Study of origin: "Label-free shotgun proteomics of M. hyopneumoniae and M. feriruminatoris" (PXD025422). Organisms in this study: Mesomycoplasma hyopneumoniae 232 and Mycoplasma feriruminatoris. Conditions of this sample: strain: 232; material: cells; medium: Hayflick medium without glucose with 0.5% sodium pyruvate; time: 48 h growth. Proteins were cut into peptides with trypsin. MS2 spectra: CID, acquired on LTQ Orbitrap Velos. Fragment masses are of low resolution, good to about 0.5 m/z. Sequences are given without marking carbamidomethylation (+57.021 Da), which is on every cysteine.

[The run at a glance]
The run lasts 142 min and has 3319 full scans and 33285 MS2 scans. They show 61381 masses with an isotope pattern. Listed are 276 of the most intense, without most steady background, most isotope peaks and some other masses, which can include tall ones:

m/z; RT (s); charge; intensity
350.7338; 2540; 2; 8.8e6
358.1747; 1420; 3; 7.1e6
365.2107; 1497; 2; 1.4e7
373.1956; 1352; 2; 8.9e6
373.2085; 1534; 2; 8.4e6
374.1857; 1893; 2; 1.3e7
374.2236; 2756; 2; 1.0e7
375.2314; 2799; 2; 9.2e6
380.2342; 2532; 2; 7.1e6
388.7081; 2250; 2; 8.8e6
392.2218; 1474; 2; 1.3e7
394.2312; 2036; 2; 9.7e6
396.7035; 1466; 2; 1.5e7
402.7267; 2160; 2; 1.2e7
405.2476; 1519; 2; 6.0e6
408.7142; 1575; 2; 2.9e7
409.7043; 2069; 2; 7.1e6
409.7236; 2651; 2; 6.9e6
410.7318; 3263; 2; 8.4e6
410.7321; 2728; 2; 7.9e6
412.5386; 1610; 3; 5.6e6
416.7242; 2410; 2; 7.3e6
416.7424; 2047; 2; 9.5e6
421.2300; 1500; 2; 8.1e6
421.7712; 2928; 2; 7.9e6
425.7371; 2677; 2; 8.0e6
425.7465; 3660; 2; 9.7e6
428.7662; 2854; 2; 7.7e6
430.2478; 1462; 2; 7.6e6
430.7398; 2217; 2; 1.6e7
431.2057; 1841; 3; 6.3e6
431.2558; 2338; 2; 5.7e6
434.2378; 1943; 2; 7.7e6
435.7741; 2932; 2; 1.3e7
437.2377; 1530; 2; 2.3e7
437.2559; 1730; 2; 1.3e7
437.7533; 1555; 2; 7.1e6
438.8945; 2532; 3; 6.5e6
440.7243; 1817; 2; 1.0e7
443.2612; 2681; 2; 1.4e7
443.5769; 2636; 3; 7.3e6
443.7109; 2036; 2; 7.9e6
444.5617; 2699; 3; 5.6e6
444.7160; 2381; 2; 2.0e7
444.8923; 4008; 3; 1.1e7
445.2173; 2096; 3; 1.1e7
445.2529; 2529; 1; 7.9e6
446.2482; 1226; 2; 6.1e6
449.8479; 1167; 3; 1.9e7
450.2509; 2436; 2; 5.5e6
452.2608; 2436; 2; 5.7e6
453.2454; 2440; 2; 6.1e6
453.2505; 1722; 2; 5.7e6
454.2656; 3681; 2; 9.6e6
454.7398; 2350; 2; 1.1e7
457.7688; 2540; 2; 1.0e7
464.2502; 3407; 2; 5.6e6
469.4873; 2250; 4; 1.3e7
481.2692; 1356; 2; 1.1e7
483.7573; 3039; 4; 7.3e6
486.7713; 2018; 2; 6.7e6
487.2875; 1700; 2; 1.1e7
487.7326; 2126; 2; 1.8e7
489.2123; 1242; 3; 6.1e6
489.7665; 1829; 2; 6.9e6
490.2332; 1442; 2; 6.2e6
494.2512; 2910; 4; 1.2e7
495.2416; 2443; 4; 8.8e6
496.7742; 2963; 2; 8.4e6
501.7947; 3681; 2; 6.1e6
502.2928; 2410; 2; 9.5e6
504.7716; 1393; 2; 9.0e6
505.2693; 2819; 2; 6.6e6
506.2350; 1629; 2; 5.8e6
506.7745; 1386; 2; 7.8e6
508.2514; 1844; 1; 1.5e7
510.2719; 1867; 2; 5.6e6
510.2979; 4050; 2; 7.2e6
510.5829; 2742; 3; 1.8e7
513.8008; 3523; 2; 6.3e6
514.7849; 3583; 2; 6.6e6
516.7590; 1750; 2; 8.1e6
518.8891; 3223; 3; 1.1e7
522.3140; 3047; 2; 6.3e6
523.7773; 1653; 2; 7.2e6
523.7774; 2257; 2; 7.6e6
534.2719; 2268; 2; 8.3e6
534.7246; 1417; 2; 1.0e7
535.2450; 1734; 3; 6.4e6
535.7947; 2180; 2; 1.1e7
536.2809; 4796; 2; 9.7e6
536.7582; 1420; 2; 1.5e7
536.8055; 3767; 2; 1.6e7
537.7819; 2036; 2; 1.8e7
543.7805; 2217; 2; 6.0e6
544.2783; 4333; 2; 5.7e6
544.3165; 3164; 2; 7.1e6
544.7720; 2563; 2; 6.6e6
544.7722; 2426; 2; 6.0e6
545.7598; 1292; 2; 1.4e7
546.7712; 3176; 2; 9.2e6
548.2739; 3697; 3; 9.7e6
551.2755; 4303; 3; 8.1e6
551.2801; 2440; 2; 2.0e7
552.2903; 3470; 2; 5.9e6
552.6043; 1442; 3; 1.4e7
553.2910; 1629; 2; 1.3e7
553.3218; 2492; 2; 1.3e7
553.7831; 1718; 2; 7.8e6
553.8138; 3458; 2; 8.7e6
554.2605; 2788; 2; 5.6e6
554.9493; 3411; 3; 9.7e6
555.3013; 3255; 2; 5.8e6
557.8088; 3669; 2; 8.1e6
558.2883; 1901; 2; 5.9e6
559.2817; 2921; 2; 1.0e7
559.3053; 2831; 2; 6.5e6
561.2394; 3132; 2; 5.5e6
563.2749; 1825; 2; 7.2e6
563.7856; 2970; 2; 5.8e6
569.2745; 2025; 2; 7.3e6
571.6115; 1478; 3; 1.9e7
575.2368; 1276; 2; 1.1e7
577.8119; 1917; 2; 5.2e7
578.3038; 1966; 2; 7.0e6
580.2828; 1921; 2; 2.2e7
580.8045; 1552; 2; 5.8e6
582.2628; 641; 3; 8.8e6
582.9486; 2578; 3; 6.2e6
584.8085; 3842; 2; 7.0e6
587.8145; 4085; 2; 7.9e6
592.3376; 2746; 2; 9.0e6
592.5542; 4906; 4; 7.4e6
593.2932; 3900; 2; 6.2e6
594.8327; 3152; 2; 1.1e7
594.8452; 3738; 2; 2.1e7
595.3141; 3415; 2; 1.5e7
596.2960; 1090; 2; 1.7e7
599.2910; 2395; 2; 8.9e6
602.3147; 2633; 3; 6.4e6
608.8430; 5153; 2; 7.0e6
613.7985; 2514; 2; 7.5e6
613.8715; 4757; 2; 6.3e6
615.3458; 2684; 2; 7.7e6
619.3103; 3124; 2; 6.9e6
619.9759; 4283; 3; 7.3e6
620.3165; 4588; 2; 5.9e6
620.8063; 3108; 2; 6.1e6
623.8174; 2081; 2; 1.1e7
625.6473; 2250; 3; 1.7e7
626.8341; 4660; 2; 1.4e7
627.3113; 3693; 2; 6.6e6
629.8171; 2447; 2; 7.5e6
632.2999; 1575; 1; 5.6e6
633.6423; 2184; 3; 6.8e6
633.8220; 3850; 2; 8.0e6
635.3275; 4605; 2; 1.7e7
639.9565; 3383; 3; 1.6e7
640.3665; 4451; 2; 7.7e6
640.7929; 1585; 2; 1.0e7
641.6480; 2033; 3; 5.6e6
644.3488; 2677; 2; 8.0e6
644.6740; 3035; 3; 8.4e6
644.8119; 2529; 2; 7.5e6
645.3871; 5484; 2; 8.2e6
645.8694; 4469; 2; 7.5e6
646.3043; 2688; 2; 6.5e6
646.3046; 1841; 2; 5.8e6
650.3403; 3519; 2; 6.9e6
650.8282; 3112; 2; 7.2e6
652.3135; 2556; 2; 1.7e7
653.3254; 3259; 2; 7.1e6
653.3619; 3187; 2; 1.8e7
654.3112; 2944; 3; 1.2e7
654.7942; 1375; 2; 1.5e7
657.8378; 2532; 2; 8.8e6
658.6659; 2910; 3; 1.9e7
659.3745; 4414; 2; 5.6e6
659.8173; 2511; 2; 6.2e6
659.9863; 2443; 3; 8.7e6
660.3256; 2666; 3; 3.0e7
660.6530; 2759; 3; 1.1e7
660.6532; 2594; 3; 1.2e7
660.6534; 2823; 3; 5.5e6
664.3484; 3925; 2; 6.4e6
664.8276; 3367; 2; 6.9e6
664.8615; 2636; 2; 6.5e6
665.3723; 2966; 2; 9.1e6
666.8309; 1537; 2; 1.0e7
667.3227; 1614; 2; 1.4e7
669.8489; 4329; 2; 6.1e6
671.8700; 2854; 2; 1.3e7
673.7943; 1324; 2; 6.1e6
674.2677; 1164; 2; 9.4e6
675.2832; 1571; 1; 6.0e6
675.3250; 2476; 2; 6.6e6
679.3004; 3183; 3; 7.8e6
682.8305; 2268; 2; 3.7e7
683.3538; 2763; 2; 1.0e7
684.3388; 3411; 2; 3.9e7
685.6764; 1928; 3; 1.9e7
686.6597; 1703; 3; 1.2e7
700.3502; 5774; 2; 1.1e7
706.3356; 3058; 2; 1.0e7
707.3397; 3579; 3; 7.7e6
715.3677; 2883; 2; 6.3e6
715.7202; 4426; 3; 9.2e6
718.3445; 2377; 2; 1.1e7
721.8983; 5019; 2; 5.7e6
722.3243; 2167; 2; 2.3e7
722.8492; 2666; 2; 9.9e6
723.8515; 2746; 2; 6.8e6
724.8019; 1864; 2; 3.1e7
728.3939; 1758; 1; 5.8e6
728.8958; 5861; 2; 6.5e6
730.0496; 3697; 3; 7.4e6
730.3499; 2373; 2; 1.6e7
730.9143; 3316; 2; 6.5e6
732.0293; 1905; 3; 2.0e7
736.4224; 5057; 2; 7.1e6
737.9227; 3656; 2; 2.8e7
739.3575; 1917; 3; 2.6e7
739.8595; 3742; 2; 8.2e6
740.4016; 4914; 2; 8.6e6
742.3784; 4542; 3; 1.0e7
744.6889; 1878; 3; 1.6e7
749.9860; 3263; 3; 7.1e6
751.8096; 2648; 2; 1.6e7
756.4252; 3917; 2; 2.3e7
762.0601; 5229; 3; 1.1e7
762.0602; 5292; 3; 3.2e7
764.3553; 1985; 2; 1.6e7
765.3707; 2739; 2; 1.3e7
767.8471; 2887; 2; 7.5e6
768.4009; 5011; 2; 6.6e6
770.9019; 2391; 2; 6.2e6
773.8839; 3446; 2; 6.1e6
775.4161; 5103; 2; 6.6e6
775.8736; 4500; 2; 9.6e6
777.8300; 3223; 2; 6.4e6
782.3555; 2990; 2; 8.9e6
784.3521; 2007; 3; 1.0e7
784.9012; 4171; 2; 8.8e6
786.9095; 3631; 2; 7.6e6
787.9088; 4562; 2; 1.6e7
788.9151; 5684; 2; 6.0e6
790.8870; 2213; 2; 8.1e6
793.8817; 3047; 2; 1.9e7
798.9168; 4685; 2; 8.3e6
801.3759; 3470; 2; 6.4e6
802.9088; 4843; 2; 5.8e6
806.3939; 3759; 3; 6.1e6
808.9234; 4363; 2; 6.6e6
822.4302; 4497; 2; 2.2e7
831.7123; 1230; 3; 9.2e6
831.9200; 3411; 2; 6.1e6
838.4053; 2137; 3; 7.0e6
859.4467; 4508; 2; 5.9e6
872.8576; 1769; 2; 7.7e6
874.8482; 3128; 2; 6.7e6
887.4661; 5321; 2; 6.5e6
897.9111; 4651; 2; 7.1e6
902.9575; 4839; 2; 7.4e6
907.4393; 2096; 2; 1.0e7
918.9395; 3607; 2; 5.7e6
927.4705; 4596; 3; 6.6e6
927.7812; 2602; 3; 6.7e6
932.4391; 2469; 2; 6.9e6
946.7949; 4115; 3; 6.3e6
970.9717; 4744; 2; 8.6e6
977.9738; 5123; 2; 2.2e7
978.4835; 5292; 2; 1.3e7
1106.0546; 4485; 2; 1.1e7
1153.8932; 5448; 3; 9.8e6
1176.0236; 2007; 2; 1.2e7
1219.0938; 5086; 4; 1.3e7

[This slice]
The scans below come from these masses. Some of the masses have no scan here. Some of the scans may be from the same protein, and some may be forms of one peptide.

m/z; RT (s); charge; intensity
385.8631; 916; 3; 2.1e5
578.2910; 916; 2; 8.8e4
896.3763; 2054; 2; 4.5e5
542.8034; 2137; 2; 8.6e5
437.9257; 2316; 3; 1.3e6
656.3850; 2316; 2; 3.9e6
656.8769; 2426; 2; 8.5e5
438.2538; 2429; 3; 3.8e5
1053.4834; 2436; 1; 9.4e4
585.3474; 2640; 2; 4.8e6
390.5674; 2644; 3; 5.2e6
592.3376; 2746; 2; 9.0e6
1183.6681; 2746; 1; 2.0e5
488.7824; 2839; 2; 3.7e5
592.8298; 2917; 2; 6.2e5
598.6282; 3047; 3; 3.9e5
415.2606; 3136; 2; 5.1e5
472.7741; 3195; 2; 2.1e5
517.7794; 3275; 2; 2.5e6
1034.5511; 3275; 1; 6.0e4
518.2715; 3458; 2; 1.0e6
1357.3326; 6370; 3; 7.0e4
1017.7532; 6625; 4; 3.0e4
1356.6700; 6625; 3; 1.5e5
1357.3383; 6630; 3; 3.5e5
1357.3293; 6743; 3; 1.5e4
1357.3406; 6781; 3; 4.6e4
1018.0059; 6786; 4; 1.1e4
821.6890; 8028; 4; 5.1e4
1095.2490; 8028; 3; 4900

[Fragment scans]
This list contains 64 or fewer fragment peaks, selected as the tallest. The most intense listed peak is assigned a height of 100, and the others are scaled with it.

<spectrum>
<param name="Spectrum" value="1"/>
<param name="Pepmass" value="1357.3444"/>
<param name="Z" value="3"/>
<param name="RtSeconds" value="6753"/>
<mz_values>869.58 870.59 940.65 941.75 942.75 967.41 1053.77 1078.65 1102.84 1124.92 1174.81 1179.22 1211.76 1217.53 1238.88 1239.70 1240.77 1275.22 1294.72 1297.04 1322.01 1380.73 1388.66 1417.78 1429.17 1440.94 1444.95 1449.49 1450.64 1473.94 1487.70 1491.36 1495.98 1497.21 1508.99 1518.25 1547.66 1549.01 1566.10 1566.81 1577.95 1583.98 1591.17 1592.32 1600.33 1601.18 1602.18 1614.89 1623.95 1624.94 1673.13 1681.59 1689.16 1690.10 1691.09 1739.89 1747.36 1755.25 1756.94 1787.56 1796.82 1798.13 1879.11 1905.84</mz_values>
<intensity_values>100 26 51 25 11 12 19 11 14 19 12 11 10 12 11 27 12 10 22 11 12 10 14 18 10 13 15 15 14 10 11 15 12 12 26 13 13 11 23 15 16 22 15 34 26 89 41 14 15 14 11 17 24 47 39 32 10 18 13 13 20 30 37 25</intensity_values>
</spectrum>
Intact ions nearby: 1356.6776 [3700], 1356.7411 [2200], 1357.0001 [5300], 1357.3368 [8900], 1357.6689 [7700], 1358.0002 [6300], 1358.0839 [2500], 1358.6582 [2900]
Identified fragments: 869.58 y8, 870.59 y8 M+1, 940.65 y9, 941.75 y9 M+1, 1053.77 y10, 1124.92 y11, 1239.70 y12, 1240.77 y12 M+1, 1388.66 y26(2+), 1495.98 y28(2+), 1508.99 b27(2+), 1583.98 y15-H2O, 1601.18 b29(2+), 1689.16 y16, 1690.10 y31(2+), 1739.89 y32(2+)
Best match: TIVYNVNCDTITEDDRILSSASCTTN[Deamidated]ALAPLVNALDK via the M+1 peak (leaning, 70%); else TIVYNVN[Deamidated]CDTITEDDRILSSASCTTNALAPLVNALDK via the M+1 peak (doubtful, 10%)
Protein: Glyceraldehyde-3-phosphate dehydrogenase (gap, Q602B4, Mesomycoplasma hyopneumoniae)

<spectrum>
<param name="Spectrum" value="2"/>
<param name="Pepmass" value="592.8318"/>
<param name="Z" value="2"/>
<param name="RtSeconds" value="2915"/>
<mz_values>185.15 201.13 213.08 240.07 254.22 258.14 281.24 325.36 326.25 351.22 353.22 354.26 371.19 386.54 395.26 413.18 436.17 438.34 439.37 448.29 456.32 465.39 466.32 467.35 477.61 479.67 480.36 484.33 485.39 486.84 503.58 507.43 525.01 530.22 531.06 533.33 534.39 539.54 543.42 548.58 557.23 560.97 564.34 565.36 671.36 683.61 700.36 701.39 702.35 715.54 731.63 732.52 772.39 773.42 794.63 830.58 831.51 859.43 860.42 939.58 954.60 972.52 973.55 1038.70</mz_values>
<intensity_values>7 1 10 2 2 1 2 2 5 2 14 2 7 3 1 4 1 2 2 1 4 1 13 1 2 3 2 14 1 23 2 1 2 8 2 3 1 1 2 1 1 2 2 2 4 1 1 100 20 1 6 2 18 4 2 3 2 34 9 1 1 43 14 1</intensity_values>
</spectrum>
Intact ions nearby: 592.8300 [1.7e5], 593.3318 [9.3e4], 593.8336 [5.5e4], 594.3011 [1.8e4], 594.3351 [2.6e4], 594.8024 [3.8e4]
Identified fragments: 185.15 a2, 213.08 b2, 326.25 b3, 413.18 b4, 456.32 a5, 466.32 b5-H2O, 467.35 b5-H2O M+1, 484.33 b5, 485.39 b5 M+1, 486.84 y10(2+), 533.33 y5, 534.39 y5 M+1, 543.42 y11(2+), 701.39 y7, 702.35 y7 M+1, 772.39 y8, 773.42 y8 M+1, 859.43 y9, 860.42 y9 M+1, 972.52 y10, 973.55 y10 M+1
Best match: VIISAPAGN[Deamidated]DVK (fairly confident, 95%)
Protein: Glyceraldehyde-3-phosphate dehydrogenase (gap, Q602B4, Mesomycoplasma hyopneumoniae)

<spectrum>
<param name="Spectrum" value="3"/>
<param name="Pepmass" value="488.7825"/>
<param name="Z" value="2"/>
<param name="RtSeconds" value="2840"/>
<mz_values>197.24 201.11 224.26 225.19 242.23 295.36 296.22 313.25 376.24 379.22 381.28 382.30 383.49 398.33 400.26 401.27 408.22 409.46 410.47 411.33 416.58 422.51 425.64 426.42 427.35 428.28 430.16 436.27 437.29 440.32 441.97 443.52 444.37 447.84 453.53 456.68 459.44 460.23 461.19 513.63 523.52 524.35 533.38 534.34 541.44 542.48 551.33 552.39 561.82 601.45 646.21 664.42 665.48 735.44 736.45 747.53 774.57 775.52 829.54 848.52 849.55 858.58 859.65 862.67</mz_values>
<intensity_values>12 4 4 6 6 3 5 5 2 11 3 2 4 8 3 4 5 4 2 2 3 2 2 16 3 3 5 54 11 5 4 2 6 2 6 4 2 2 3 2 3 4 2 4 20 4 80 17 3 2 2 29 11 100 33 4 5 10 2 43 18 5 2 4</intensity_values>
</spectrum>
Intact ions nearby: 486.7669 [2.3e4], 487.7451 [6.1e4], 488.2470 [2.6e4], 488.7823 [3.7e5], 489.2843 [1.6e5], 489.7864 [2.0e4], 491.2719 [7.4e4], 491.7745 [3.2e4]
Identified fragments: 224.26 b2-H2O, 225.19 b2-NH3, 242.23 b2, 295.36 b3-H2O, 296.22 b3-NH3, 313.25 b3, 379.22 y3, 398.33 a4, 426.42 b4, 427.35 b4 M+1, 436.27 y4, 437.29 y4 M+1, 524.35 b5-NH3, 541.44 b5, 542.48 b5 M+1, 551.33 y5, 552.39 y5 M+1, 664.42 y6, 665.48 y6 M+1, 735.44 y7, 736.45 y7 M+1, 848.52 y8, 849.55 y8 M+1
Best match: KIAIN[Deamidated]GFGR (confident, 99%)
Protein: Glyceraldehyde-3-phosphate dehydrogenase (gap, Q602B4, Mesomycoplasma hyopneumoniae)

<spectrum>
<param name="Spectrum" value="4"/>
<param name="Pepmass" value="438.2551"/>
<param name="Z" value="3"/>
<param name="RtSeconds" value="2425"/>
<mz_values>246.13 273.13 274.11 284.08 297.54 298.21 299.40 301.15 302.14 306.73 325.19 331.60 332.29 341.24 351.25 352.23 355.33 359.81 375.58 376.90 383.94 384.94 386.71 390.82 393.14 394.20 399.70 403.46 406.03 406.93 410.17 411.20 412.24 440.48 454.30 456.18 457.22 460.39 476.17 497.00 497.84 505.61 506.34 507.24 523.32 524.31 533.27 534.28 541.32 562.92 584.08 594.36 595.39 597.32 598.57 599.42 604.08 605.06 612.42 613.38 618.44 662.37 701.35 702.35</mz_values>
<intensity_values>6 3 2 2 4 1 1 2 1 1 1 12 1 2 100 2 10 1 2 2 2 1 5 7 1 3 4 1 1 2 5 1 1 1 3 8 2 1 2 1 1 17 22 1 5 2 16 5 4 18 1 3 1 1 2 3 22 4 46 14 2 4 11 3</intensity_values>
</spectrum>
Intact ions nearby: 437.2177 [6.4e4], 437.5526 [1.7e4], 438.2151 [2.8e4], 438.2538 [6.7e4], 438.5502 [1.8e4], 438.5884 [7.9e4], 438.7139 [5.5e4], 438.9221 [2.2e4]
Relative to scan 2, this peptide measures about 128.09 Da heavier. The peaks in common include that scan's y5 and y7. Moved by the same mass: that scan's b2 to 341.24 (b3 here), b3 to 454.30 (b4 here), b4 to 541.32 (b5 here), b5 to 612.42 (b6 here).
Identified fragments: 246.13 y2, 341.24 b3, 351.25 y7(2+), 355.33 b7(2+), 386.71 y8(2+), 390.82 b8(2+), 454.30 b4, 523.32 b5-H2O, 524.31 b5-H2O M+1, 533.27 y5, 541.32 b5, 594.36 b6-H2O, 595.39 b6-H2O M+1, 612.42 b6, 613.38 b6 M+1, 701.35 y7, 702.35 y7 M+1
Best match: KVIISAPAGN[Deamidated]DVK (fairly confident, 95%)
Protein: Glyceraldehyde-3-phosphate dehydrogenase (gap, Q602B4, Mesomycoplasma hyopneumoniae)

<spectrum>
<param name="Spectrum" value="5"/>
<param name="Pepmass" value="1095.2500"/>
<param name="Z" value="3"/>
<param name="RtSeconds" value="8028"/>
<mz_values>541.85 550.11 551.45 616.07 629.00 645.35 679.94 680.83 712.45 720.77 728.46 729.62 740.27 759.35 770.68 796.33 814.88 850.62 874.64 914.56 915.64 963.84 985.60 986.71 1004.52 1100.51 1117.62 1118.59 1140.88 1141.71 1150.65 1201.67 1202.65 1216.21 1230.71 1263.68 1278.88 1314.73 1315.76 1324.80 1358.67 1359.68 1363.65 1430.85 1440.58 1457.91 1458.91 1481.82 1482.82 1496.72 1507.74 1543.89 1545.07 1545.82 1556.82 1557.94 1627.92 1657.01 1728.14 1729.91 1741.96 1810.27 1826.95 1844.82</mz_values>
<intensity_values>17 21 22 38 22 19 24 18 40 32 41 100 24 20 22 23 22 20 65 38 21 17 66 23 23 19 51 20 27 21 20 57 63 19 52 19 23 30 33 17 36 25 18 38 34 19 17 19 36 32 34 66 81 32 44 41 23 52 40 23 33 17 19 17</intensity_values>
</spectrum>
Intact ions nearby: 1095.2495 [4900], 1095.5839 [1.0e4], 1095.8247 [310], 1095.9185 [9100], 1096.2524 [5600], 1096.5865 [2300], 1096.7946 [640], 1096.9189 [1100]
Identified fragments: 616.07 b10(2+), 645.35 b5, 679.94 b11(2+), 728.46 y6, 729.62 b12(2+), 759.35 b6, 814.88 b14(2+), 914.56 y8, 915.64 y8 M+1, 963.84 y18(2+), 985.60 y9, 986.71 y9 M+1, 1100.51 b9-NH3 or y10, 1117.62 b9, 1118.59 b9 M+1, 1201.67 y11, 1230.71 b10, 1278.88 b23(2+), 1314.73 y12, 1358.67 b11, 1359.68 b11 M+1, 1457.91 b12, 1458.91 b12 M+1, 1507.74 y27(2+), 1543.89 y14, 1556.82 b13, 1557.94 b13 M+1, 1627.92 b14, 1657.01 y15, 1826.95 y17
Best match: RLFEVNDENLQVVAINDLTDASVLAHLFK (confident, 99%)
Protein: Glyceraldehyde-3-phosphate dehydrogenase (gap, Q602B4, Mesomycoplasma hyopneumoniae)

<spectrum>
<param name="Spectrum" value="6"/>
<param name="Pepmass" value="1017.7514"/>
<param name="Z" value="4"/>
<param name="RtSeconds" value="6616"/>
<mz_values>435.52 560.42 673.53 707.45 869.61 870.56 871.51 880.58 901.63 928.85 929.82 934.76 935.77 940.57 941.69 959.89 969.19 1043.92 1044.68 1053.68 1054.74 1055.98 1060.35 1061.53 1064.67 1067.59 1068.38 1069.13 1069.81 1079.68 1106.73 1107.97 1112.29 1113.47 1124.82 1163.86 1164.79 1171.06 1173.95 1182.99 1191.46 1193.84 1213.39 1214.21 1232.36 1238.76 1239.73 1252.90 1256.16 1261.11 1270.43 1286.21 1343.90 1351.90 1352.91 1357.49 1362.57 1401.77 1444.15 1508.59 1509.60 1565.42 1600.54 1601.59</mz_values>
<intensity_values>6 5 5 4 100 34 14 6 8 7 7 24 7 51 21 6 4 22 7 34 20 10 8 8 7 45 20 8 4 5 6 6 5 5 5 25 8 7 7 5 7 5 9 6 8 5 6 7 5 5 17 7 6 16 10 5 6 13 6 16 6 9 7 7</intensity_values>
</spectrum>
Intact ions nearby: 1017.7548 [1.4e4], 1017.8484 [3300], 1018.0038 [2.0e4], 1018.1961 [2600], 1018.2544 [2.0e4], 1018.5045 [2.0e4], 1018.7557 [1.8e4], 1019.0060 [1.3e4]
Identified fragments: 435.52 y8(2+), 560.42 y5, 869.61 y8, 870.56 y8 M+1, 940.57 y9, 941.69 y9 M+1, 1053.68 y10, 1054.74 y10 M+1, 1060.35 b18-NH3(2+), 1079.68 b9, 1106.73 y11-H2O, 1112.29 b19(2+), 1124.82 y11, 1238.76 y12, 1508.59 b27(2+), 1600.54 b29(2+)
Best match: TIVYNVNCDTITEDDRILSSASCTTNALAPLVNALDK (fairly confident, 90%)
Protein: Glyceraldehyde-3-phosphate dehydrogenase (gap, Q602B4, Mesomycoplasma hyopneumoniae)

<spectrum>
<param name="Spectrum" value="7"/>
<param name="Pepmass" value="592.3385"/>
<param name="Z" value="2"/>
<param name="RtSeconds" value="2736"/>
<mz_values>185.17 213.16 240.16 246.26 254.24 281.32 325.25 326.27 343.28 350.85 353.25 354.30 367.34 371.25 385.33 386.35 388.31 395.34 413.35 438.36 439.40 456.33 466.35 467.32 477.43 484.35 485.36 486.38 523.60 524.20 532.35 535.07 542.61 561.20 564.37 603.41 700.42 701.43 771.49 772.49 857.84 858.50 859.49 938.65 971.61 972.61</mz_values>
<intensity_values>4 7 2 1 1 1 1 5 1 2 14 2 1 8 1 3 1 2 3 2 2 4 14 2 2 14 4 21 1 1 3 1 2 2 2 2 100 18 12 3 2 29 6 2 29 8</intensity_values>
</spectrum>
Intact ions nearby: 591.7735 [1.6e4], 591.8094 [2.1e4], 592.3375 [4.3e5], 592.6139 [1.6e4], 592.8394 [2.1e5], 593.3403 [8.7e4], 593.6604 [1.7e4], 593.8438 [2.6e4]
Against scan 2, the neutral mass is about 0.99 Da lighter. Recurring here: that scan's b2, b3, b4, b5 and y10(2+).
Identified fragments: 185.17 a2, 213.16 b2, 246.26 y2, 326.27 b3, 386.35 y8(2+), 413.35 b4, 456.33 a5, 466.35 b5-H2O, 467.32 b5-H2O M+1, 477.43 y10-H2O(2+), 484.35 b5, 485.36 b5 M+1, 486.38 y10(2+), 532.35 y5, 700.42 y7, 701.43 y7 M+1, 771.49 y8, 772.49 y8 M+1, 858.50 y9, 859.49 y9 M+1, 971.61 y10, 972.61 y10 M+1
Best match: VIISAPAGNDVK (confident, 99%)
Protein: Glyceraldehyde-3-phosphate dehydrogenase (gap, Q602B4, Mesomycoplasma hyopneumoniae)

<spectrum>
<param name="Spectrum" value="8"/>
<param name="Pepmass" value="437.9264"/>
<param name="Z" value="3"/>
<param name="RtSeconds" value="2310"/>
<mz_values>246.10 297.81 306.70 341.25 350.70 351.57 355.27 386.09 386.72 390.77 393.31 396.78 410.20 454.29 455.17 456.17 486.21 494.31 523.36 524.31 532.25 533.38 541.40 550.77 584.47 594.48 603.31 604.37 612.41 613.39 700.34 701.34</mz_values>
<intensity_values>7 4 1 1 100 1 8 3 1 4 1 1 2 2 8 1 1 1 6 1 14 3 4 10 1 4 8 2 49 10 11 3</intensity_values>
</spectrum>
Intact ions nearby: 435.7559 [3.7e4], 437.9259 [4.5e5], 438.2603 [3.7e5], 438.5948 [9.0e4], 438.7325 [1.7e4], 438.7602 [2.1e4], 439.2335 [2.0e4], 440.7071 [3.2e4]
Against scan 4, the neutral mass is about 0.99 Da lighter. Recurring here: that scan's b4, b5, b6, b7(2+), b8(2+) and y2.
Identified fragments: 246.10 y2, 297.81 b6-H2O(2+), 350.70 y7(2+), 355.27 b7(2+), 386.09 y8(2+), 390.77 b8(2+), 410.20 b9-H2O(2+), 454.29 b4, 523.36 b5-H2O, 524.31 b5-H2O M+1, 532.25 y5, 533.38 y5 M+1, 541.40 b5, 594.48 b6-H2O, 603.31 y6, 604.37 y6 M+1, 612.41 b6, 613.39 b6 M+1, 700.34 y7, 701.34 y7 M+1
Best match: KVIISAPAGNDVK (confident, 99%)
Protein: Glyceraldehyde-3-phosphate dehydrogenase (gap, Q602B4, Mesomycoplasma hyopneumoniae)

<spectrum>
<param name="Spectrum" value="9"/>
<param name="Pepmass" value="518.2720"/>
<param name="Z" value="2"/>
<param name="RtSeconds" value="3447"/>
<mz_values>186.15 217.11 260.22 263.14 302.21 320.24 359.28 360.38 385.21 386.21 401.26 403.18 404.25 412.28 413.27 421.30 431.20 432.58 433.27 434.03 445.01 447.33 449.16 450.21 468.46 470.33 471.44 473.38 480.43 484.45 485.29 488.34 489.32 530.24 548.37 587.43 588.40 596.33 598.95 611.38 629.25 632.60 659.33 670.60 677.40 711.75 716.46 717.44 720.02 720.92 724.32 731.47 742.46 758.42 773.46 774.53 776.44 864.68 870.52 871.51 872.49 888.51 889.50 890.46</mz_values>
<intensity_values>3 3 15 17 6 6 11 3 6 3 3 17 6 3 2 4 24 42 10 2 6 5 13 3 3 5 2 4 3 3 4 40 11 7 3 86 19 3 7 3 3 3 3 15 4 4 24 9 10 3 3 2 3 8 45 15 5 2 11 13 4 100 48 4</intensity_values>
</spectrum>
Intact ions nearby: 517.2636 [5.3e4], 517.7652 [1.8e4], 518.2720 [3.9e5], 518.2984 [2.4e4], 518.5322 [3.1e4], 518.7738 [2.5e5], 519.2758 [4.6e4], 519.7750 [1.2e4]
Identified fragments: 260.22 y2, 263.14 b2, 302.21 b3-H2O, 320.24 b3, 359.28 y3, 360.38 y3 M+1, 431.20 b4-H2O, 449.16 b4, 450.21 b4 M+1, 470.33 y4-H2O, 488.34 y4, 489.32 y4 M+1, 530.24 b5-H2O, 548.37 b5, 587.43 y5, 588.40 y5 M+1, 659.33 b6-H2O, 677.40 b6, 716.46 y6, 717.44 y6 M+1, 758.42 b7-H2O, 773.46 y7, 774.53 y7 M+1, 776.44 b7, 870.52 y8-H2O, 871.51 y8-NH3 or b8-H2O, 888.51 y8
Best match: FN[Deamidated]GEVEVLK (confident, 99%)
Protein: Glyceraldehyde-3-phosphate dehydrogenase (gap, Q602B4, Mesomycoplasma hyopneumoniae)

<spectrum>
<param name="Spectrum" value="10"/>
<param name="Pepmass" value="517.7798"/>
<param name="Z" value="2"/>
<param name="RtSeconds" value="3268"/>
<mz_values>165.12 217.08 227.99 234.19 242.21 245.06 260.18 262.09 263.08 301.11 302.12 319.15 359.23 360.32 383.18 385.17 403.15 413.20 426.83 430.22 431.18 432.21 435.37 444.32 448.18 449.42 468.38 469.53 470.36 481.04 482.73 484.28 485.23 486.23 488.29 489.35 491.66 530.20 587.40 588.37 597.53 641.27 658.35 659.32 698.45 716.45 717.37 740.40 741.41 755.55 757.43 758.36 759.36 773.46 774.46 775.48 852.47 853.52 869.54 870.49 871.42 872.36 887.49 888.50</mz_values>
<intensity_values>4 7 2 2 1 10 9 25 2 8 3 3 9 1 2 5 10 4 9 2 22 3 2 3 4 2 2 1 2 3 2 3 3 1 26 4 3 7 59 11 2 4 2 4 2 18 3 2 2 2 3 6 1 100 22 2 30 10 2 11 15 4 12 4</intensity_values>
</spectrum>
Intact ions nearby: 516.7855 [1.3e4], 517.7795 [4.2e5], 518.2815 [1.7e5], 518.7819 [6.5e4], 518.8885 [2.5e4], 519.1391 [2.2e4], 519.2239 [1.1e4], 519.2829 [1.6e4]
Against scan 9, the neutral mass is about 0.98 Da lighter. The peaks in common include that scan's y2, y3, y4, y5, y6 and y7.
Identified fragments: 234.19 a2, 245.06 b2-NH3, 260.18 y2, 262.09 b2, 301.11 b3-H2O, 319.15 b3, 359.23 y3, 360.32 y3 M+1, 430.22 b4-H2O, 431.18 b4-NH3, 432.21 b4-NH3 M+1, 444.32 y8(2+), 448.18 b4, 488.29 y4, 489.35 y4 M+1, 530.20 b5-NH3, 587.40 y5, 588.37 y5 M+1, 659.32 b6-NH3, 698.45 y6-H2O, 716.45 y6, 717.37 y6 M+1, 757.43 b7-H2O, 758.36 b7-NH3, 759.36 b7-NH3 M+1, 773.46 y7, 774.46 y7 M+1, 870.49 y8-NH3 or b8-H2O, 871.42 b8-NH3, 872.36 b8-NH3 M+1, 887.49 y8
Best match: FNGEVEVLK (confident, 99%)
Protein: Glyceraldehyde-3-phosphate dehydrogenase (gap, Q602B4, Mesomycoplasma hyopneumoniae)

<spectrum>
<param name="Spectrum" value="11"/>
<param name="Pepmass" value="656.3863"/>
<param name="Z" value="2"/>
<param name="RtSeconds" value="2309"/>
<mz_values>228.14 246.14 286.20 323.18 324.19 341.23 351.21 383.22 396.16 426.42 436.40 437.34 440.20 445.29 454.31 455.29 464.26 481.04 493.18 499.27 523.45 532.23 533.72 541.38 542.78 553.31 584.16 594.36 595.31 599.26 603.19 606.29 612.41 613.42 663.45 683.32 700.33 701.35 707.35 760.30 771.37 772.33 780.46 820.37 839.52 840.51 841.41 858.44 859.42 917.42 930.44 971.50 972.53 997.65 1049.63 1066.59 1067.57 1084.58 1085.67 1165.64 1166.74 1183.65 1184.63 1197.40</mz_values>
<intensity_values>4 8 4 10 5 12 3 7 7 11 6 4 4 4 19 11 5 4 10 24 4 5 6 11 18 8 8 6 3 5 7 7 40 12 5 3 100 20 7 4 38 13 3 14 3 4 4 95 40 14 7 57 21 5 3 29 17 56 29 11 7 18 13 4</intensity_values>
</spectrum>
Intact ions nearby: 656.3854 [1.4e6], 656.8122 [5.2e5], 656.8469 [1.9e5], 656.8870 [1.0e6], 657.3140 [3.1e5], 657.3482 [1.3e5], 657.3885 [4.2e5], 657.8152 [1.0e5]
Same neutral mass as scan 8, in a different charge state and at about the same time. Recurring here: scan 8's b4, b5, b6, y2, y5 and y7.
Identified fragments: 246.14 y2, 323.18 b3-H2O, 341.23 b3, 426.42 a4, 436.40 b4-H2O, 454.31 b4, 523.45 b5-H2O, 532.23 y5, 541.38 b5, 542.78 y11(2+), 594.36 b6-H2O, 612.41 b6, 613.42 b6 M+1, 683.32 y7-NH3, 700.33 y7, 701.35 y7 M+1, 771.37 y8, 772.33 y8 M+1, 780.46 b8, 840.51 y9-H2O, 841.41 y9-NH3, 858.44 y9, 859.42 y9 M+1, 971.50 y10, 972.53 y10 M+1, 1049.63 b11-NH3, 1066.59 b11, 1084.58 y11, 1085.67 y11 M+1, 1165.64 b12, 1166.74 b12 M+1, 1183.65 y12, 1184.63 y12 M+1
Best match: KVIISAPAGNDVK (confident, 99%)
Protein: Glyceraldehyde-3-phosphate dehydrogenase (gap, Q602B4, Mesomycoplasma hyopneumoniae)

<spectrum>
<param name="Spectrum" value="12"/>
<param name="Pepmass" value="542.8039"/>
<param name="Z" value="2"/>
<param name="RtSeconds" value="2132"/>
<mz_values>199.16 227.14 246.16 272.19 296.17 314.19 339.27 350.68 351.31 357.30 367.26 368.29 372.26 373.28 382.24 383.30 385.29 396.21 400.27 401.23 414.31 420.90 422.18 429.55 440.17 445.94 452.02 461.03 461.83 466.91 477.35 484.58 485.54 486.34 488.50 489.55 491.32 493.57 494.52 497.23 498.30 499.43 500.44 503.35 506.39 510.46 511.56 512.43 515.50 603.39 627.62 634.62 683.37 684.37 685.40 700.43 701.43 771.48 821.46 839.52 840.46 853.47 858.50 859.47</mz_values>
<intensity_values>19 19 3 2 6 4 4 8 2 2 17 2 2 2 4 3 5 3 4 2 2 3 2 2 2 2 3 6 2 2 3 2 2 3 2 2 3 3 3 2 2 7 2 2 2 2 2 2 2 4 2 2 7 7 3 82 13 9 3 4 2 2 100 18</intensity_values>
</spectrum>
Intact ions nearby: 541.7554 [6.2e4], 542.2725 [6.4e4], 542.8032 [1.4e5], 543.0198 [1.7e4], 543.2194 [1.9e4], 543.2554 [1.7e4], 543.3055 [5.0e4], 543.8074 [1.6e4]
Compared with scan 7, the neutral mass is about 99.07 Da lighter. Shared peaks include scan 7's y2, y7, y8, y9 and y10(2+). Moved by the same mass: that scan's b3 to 227.14 (b2 here), b4 to 314.19 (b3 here), b5 to 385.29 (b4 here).
Identified fragments: 199.16 a2, 227.14 b2, 246.16 y2, 296.17 b3-H2O, 314.19 b3, 357.30 a4, 367.26 b4-H2O, 368.29 b4-H2O M+1, 385.29 b4, 486.34 y10(2+), 603.39 y6, 683.37 y7-NH3, 700.43 y7, 701.43 y7 M+1, 771.48 y8, 821.46 b9-H2O, 839.52 b9, 858.50 y9, 859.47 y9 M+1
Best match: IISAPAGNDVK (confident, 99%)
Protein: Glyceraldehyde-3-phosphate dehydrogenase (gap, Q602B4, Mesomycoplasma hyopneumoniae)

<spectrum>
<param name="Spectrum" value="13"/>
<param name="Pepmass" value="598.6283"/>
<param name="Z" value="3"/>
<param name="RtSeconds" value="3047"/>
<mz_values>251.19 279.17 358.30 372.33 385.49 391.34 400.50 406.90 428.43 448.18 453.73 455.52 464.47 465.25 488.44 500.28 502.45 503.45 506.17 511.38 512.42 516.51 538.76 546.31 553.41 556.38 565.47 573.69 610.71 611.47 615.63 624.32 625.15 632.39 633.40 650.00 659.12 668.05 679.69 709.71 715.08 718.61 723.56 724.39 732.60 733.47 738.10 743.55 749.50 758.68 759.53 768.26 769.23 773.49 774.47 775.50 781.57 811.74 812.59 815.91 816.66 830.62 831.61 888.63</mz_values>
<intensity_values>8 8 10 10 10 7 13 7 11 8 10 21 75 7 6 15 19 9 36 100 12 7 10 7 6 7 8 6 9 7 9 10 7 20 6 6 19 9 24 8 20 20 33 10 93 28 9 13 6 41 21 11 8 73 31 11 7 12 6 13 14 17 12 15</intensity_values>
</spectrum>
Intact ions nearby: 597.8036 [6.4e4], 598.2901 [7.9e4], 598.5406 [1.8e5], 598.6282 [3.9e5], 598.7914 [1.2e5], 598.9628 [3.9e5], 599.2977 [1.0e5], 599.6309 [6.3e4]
Compared with scan 9, this peptide measures about 758.33 Da heavier. Shared peaks include that scan's y4, y7 and y8.
Identified fragments: 251.19 a2, 279.17 b2, 453.73 b8(2+) or y12(3+), 488.44 y4, 502.45 b9-H2O(2+), 506.17 y14(3+), 511.38 b9(2+), 546.31 a5, 556.38 b5-H2O, 679.69 y12(2+), 715.08 y13(2+), 718.61 b13(2+), 749.50 y14-H2O(2+), 758.68 y14(2+), 768.26 b14(2+), 773.49 y7, 774.47 y7 M+1, 888.63 y8
Best match: YDSAHGKFN[Deamidated]GEVEVLK (confident, 98%)
Protein: Glyceraldehyde-3-phosphate dehydrogenase (gap, Q602B4, Mesomycoplasma hyopneumoniae)

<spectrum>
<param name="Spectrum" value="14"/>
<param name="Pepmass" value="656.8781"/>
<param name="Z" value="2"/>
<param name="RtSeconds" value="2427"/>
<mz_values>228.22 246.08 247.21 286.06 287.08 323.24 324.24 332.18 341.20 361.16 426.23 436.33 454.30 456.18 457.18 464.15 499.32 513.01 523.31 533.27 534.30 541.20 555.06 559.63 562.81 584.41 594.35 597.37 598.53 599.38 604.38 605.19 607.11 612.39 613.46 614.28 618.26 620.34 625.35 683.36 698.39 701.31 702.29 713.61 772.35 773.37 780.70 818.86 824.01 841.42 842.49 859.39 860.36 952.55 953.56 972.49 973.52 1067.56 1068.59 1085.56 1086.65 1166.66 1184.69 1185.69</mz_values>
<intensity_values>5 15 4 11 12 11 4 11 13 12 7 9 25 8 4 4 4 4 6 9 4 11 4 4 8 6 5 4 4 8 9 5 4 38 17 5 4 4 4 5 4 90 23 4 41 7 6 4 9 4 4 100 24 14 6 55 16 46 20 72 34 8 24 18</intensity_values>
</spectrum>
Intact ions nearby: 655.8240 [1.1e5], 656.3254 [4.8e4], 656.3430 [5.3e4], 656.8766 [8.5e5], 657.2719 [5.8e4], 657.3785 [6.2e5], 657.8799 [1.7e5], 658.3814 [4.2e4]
Same neutral mass as scan 4, at another charge and at about the same time. Shared peaks include that scan's b3, b4, b5, b6, y2, y5 and y7.
Identified fragments: 246.08 y2, 323.24 b3-H2O, 341.20 b3, 361.16 y3, 426.23 a4, 436.33 b4-H2O, 454.30 b4, 523.31 b5-H2O, 533.27 y5, 534.30 y5 M+1, 541.20 b5, 594.35 b6-H2O, 604.38 y6, 605.19 y6 M+1, 612.39 b6, 613.46 b6 M+1, 683.36 y7-H2O, 701.31 y7, 702.29 y7 M+1, 772.35 y8, 773.37 y8 M+1, 841.42 y9-H2O, 859.39 y9, 860.36 y9 M+1, 952.55 b10, 953.56 b10 M+1, 972.49 y10, 973.52 y10 M+1, 1067.56 b11, 1068.59 b11 M+1, 1085.56 y11, 1086.65 y11 M+1, 1166.66 b12, 1184.69 y12, 1185.69 y12 M+1
Best match: KVIISAPAGN[Deamidated]DVK (fairly confident, 95%)
Protein: Glyceraldehyde-3-phosphate dehydrogenase (gap, Q602B4, Mesomycoplasma hyopneumoniae)

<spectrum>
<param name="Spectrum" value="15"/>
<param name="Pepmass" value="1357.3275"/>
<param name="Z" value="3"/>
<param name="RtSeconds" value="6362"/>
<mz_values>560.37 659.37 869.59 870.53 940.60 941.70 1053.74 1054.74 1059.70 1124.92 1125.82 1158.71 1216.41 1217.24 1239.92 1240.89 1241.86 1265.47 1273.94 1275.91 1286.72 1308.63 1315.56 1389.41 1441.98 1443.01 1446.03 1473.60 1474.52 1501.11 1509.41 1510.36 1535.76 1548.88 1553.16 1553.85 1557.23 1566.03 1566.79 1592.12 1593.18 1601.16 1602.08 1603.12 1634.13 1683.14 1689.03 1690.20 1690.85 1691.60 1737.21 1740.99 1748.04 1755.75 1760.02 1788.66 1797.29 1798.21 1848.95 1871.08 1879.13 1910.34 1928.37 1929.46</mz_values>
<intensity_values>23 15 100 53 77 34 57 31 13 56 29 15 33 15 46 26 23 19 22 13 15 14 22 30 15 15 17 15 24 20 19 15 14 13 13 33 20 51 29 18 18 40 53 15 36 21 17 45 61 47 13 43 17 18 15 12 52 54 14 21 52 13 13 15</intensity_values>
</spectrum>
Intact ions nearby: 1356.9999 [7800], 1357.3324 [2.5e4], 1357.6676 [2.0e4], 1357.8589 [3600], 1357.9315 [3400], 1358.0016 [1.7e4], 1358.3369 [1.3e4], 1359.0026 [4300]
Identified fragments: no ion series assigned
Best match: no reliable match

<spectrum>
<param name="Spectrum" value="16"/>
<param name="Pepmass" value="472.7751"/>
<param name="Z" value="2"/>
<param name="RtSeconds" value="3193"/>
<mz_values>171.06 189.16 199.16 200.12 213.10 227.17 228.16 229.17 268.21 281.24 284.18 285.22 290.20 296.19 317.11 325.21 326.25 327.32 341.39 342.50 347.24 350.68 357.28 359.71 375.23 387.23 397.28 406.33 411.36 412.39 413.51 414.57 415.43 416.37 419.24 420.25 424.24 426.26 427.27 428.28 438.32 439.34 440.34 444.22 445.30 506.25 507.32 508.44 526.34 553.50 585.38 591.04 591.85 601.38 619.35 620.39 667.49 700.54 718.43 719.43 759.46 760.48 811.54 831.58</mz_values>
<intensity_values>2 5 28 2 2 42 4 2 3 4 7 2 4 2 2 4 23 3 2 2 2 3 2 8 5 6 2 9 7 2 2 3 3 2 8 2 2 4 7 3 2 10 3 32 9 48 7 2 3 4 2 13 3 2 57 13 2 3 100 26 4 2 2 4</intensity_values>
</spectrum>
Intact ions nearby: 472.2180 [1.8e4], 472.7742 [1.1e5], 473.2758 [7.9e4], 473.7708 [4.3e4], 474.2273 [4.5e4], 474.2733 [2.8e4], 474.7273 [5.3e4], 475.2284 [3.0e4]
Identified fragments: 199.16 a2, 227.17 b2, 290.20 y2, 326.25 b3, 359.71 y6(2+), 406.33 b7(2+), 411.36 a4, 419.24 y3, 420.25 y3 M+1, 439.34 b4, 440.34 b4 M+1, 506.25 y4, 507.32 y4 M+1, 526.34 b5, 619.35 y5, 620.39 y5 M+1, 718.43 y6, 719.43 y6 M+1, 811.54 b7, 831.58 y7
Best match: ILVLSERD (confident, 99%)
Protein: Glyceraldehyde-3-phosphate dehydrogenase (gap, Q602B4, Mesomycoplasma hyopneumoniae)

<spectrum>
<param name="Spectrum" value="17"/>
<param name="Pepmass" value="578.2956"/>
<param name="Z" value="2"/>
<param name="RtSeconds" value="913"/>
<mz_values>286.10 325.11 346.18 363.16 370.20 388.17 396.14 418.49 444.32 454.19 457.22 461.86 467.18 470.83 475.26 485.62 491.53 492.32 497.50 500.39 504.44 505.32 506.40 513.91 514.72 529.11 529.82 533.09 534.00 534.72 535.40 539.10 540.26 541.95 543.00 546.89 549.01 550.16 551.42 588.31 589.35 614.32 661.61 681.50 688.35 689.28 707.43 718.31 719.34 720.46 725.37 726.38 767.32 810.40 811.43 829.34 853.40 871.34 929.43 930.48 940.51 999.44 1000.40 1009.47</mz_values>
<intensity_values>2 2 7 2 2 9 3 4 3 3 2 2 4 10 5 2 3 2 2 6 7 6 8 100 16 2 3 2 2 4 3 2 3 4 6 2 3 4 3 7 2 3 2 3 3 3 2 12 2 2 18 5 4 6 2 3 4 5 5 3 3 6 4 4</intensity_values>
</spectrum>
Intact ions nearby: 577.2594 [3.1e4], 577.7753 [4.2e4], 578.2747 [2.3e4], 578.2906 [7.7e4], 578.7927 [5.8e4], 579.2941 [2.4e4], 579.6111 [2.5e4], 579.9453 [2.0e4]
Identified fragments: 346.18 y4, 457.22 y5-H2O, 470.83 y9(2+), 475.26 y5, 540.26 a6, 550.16 b6-H2O, 588.31 y6, 589.35 y6 M+1, 707.43 y7-H2O, 725.37 y7, 726.38 y7 M+1, 810.40 b8, 811.43 b8 M+1, 940.51 y9, 1009.47 b11
Best match: SGASQHLEAGAK (fairly confident, 90%)
Protein: Glyceraldehyde-3-phosphate dehydrogenase (gap, Q602B4, Mesomycoplasma hyopneumoniae)

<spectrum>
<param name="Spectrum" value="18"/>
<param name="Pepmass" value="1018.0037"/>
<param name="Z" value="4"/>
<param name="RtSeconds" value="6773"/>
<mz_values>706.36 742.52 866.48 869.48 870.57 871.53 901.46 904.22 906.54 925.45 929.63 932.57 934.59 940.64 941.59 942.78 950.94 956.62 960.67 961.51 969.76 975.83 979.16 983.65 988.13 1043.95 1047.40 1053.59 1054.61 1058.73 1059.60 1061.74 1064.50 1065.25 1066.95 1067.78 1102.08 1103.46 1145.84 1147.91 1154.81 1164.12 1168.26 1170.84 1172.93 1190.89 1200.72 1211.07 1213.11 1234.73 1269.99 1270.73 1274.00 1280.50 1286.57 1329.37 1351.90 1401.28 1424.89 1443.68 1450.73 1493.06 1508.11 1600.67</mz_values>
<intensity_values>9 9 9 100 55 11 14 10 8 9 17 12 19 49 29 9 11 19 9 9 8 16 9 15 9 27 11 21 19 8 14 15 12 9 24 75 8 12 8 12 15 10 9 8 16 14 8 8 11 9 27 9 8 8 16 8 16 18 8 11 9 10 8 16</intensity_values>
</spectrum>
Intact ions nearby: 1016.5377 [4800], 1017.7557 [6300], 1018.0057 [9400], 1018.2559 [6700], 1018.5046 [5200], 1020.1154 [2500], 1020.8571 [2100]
Identified fragments: 869.48 y8, 870.57 y8 M+1, 940.64 y9, 941.59 y9 M+1, 1053.59 y10, 1059.60 b18-H2O(2+), 1190.89 b21(2+), 1234.73 b22(2+), 1508.11 b27(2+), 1600.67 y15 or b29(2+)
Best match: TIVYNVNCDTITEDDRILSSASCTTNALAPLVNALDK via the M+1 peak (tentative, 40%); else TIVYNVNCDTITEDDRILSSASCTTN[Deamidated]ALAPLVNALDK (doubtful, 10%); else TIVYNVNCDTITEDDRILSSASCTTNALAPLVN[Deamidated]ALDK (doubtful, 5%)
Either deamidation, or the instrument picked a heavier isotope.
Protein: Glyceraldehyde-3-phosphate dehydrogenase (gap, Q602B4, Mesomycoplasma hyopneumoniae), if the peptide is right

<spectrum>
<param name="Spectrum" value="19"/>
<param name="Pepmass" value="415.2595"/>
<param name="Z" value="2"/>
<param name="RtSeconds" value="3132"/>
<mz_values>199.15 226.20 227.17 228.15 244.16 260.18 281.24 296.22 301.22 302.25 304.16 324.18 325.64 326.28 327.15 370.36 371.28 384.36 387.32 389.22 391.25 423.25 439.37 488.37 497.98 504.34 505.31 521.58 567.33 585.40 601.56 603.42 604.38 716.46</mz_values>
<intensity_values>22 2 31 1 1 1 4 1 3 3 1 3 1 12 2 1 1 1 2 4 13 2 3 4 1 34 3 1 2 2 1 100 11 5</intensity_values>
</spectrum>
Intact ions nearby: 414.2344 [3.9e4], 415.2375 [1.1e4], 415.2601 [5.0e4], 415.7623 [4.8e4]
Relative to scan 16, the neutral mass is about 115.03 Da lighter. Shared peaks include scan 16's b2, b3 and b4. Shifted by that mass: scan 16's y4 to 391.25 (y3 here), y5 to 504.34 (y4 here), y6 to 603.42 (y5 here), y7 to 716.46 (y6 here).
Identified fragments: 199.15 a2, 227.17 b2, 326.28 b3, 391.25 y3, 439.37 b4, 504.34 y4, 505.31 y4 M+1, 603.42 y5, 604.38 y5 M+1, 716.46 y6
Best match: ILVLSER (fairly confident, 95%)
Protein: Glyceraldehyde-3-phosphate dehydrogenase (gap, Q602B4, Mesomycoplasma hyopneumoniae)

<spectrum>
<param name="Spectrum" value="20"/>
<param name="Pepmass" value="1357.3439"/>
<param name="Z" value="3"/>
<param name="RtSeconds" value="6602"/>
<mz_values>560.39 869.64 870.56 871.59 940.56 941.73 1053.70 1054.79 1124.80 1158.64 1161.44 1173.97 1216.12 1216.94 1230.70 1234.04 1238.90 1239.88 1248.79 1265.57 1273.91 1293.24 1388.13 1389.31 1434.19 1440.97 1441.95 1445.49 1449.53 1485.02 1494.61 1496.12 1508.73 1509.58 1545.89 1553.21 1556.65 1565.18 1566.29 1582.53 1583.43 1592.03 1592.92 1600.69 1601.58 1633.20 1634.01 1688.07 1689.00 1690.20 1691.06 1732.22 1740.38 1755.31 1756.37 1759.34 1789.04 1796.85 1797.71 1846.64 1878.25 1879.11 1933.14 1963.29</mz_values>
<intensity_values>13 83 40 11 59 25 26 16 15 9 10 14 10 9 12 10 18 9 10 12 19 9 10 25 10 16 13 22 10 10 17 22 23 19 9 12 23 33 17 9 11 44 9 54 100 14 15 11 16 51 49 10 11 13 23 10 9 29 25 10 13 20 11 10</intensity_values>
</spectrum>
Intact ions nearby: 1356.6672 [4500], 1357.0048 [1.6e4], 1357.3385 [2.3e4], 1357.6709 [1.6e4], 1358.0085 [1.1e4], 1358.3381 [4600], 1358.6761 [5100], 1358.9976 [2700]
Identified fragments: 560.39 y5, 869.64 y8, 870.56 y8 M+1, 940.56 y9, 941.73 y9 M+1, 1053.70 y10, 1054.79 y10 M+1, 1124.80 y11, 1158.64 y22(2+), 1216.12 y23(2+), 1273.91 y24(2+), 1445.49 y27(2+), 1496.12 y28(2+), 1508.73 b27(2+), 1553.21 y29(2+), 1565.18 b28(2+), 1592.03 b29-H2O(2+), 1600.69 b29(2+), 1601.58 y15, 1633.20 y30(2+), 1689.00 y16, 1690.20 y31(2+), 1755.31 b32(2+), 1796.85 y33(2+), 1878.25 y34(2+)
Best match: TIVYNVNCDTITEDDRILSSASCTTN[Deamidated]ALAPLVNALDK via the M+1 peak (fairly confident, 90%)
Protein: Glyceraldehyde-3-phosphate dehydrogenase (gap, Q602B4, Mesomycoplasma hyopneumoniae)

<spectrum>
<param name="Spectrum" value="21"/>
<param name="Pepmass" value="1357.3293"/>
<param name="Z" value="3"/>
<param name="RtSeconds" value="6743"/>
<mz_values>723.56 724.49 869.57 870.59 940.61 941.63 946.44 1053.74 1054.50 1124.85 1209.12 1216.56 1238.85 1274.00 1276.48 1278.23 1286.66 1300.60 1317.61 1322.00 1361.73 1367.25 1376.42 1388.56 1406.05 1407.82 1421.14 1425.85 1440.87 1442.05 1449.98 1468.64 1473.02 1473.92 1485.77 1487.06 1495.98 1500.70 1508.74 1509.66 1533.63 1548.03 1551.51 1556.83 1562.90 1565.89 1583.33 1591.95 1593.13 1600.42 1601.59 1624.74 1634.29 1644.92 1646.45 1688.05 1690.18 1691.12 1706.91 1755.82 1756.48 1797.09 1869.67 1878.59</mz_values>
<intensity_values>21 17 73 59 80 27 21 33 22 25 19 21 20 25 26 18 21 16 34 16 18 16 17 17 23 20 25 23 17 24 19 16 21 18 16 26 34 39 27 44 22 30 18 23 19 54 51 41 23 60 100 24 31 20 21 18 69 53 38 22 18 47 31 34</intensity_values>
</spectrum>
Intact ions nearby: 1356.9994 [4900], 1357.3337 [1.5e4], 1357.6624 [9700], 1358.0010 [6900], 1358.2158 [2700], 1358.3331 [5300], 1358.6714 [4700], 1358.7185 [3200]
Identified fragments: 869.57 y8, 940.61 y9, 941.63 y9 M+1, 1053.74 y10, 1124.85 y11, 1216.56 y23(2+), 1274.00 y24(2+), 1388.56 y26(2+), 1442.05 y14, 1495.98 y28(2+), 1509.66 b27(2+), 1556.83 b28-H2O(2+), 1565.89 b28(2+), 1601.59 b29(2+) or y15, 1690.18 y31(2+), 1755.82 b32(2+)
Best match: TIVYN[Deamidated]VNCDTITEDDRILSSASCTTN[Deamidated]ALAPLVNALDK (doubtful, 15%); else TIVYNVN[Deamidated]CDTITEDDRILSSASCTTNALAPLVNALDK via the M+1 peak (doubtful, 10%); else TIVYNVN[Deamidated]CDTITEDDRILSSASCTTN[Deamidated]ALAPLVNALDK (doubtful, 10%); else TIVYN[Deamidated]VNCDTITEDDRILSSASCTTNALAPLVNALDK via the M+1 peak (doubtful, 5%)
Protein: Glyceraldehyde-3-phosphate dehydrogenase (gap, Q602B4, Mesomycoplasma hyopneumoniae), if the peptide is right

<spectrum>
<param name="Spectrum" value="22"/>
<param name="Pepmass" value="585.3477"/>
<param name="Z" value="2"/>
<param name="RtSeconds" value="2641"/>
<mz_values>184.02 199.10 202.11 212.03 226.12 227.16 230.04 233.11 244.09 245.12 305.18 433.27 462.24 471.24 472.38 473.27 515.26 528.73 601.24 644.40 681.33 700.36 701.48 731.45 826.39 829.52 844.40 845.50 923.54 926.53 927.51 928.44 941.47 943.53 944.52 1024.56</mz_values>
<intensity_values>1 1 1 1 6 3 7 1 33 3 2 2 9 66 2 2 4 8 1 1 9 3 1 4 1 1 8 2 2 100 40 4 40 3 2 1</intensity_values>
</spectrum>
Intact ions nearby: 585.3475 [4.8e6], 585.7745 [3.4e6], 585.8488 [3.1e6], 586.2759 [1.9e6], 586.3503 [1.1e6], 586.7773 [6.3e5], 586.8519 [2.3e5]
Compared with scan 16, this peptide measures about 225.15 Da heavier. Shifted by that mass: that scan's y2 to 515.26 (y4 here), y4 to 731.45 (y6 here), y5 to 844.40 (y7 here), y6 to 943.53 (y8 here).
Identified fragments: 226.12 y2-H2O, 244.09 y2, 515.26 y4, 528.73 y9(2+), 731.45 y6, 844.40 y7, 845.50 y7 M+1, 926.53 b8, 927.51 b8 M+1, 943.53 y8, 944.52 y8 M+1
Best match: ILVLSERDPK (confident, 99%)
Protein: Glyceraldehyde-3-phosphate dehydrogenase (gap, Q602B4, Mesomycoplasma hyopneumoniae)

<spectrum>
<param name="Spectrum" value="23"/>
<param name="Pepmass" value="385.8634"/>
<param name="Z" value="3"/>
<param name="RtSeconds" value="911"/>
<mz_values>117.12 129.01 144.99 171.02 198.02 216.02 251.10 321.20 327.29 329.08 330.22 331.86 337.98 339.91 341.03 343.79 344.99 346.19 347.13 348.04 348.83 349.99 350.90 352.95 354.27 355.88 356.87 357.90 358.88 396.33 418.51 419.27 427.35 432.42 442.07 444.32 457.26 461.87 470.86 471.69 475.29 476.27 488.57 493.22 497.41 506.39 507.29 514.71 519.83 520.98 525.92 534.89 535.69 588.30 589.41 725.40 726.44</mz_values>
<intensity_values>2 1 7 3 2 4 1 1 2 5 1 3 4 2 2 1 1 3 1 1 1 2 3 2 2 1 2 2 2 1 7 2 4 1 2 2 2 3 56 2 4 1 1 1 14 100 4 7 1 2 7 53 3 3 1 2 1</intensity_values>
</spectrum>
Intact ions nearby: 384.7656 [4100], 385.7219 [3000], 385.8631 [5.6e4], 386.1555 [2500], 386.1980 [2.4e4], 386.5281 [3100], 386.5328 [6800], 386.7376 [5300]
The same neutral mass as scan 17, at another charge and at about the same time. Recurring here: that scan's y4, y5, y6, y7 and y9(2+).
Identified fragments: 144.99 b2, 198.02 b3-H2O, 216.02 b3, 346.19 y4, 427.35 y8(2+), 470.86 y9(2+), 475.29 y5, 476.27 y5 M+1, 497.41 y10-H2O(2+), 506.39 y10(2+), 534.89 y11(2+), 588.30 y6, 589.41 y6 M+1, 725.40 y7, 726.44 y7 M+1
Best match: SGASQHLEAGAK (confident, 99%)
Protein: Glyceraldehyde-3-phosphate dehydrogenase (gap, Q602B4, Mesomycoplasma hyopneumoniae)

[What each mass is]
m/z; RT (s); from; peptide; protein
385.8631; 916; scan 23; SGASQHLEAGAK; gap
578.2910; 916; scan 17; SGASQHLEAGAK; gap
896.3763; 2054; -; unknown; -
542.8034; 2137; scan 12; IISAPAGNDVK; gap
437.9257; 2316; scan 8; KVIISAPAGNDVK; gap
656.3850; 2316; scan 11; KVIISAPAGNDVK; gap
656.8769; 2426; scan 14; KVIISAPAGN[Deamidated]DVK; gap
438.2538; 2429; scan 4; KVIISAPAGN[Deamidated]DVK; gap
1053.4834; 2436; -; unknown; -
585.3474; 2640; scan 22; ILVLSERDPK; gap
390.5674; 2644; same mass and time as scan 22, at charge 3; ILVLSERDPK; gap
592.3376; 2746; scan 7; VIISAPAGNDVK; gap
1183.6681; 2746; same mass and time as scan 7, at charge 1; VIISAPAGNDVK; gap
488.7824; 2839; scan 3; KIAIN[Deamidated]GFGR; gap
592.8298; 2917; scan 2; VIISAPAGN[Deamidated]DVK; gap
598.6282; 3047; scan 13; YDSAHGKFN[Deamidated]GEVEVLK; gap
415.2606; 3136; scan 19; ILVLSER; gap
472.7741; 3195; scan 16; ILVLSERD; gap
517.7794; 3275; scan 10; FNGEVEVLK; gap
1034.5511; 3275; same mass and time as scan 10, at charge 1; FNGEVEVLK; gap
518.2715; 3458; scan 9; FN[Deamidated]GEVEVLK; gap
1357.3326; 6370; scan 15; unknown; -
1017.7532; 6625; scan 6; TIVYNVNCDTITEDDRILSSASCTTNALAPLVNALDK; gap
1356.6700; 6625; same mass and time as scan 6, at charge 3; TIVYNVNCDTITEDDRILSSASCTTNALAPLVNALDK; gap
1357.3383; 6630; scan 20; TIVYNVNCDTITEDDRILSSASCTTN[Deamidated]ALAPLVNALDK via the M+1 peak; gap
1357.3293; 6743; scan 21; TIVYN[Deamidated]VNCDTITEDDRILSSASCTTN[Deamidated]ALAPLVNALDK (only a guess); gap, if the peptide is right
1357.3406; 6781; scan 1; TIVYNVNCDTITEDDRILSSASCTTN[Deamidated]ALAPLVNALDK via the M+1 peak (uncertain); gap
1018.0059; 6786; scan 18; TIVYNVNCDTITEDDRILSSASCTTNALAPLVNALDK via the M+1 peak (only a guess); gap, if the peptide is right
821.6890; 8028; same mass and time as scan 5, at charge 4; RLFEVNDENLQVVAINDLTDASVLAHLFK; gap
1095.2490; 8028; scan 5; RLFEVNDENLQVVAINDLTDASVLAHLFK; gap

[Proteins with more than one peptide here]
- Scans 1, 2, 3, 4, 5, 6, 7, 8, 9, 10, 11, 12, 13, 14, 16, 17, 19, 20, 22 and 23: 12 peptides of Glyceraldehyde-3-phosphate dehydrogenase (gap, Q602B4, Mesomycoplasma hyopneumoniae). These scans cover residues 3-11, 19-63, 77-86 and 109-170 of its 336 residues. Scans 18 and 21 may belong here too.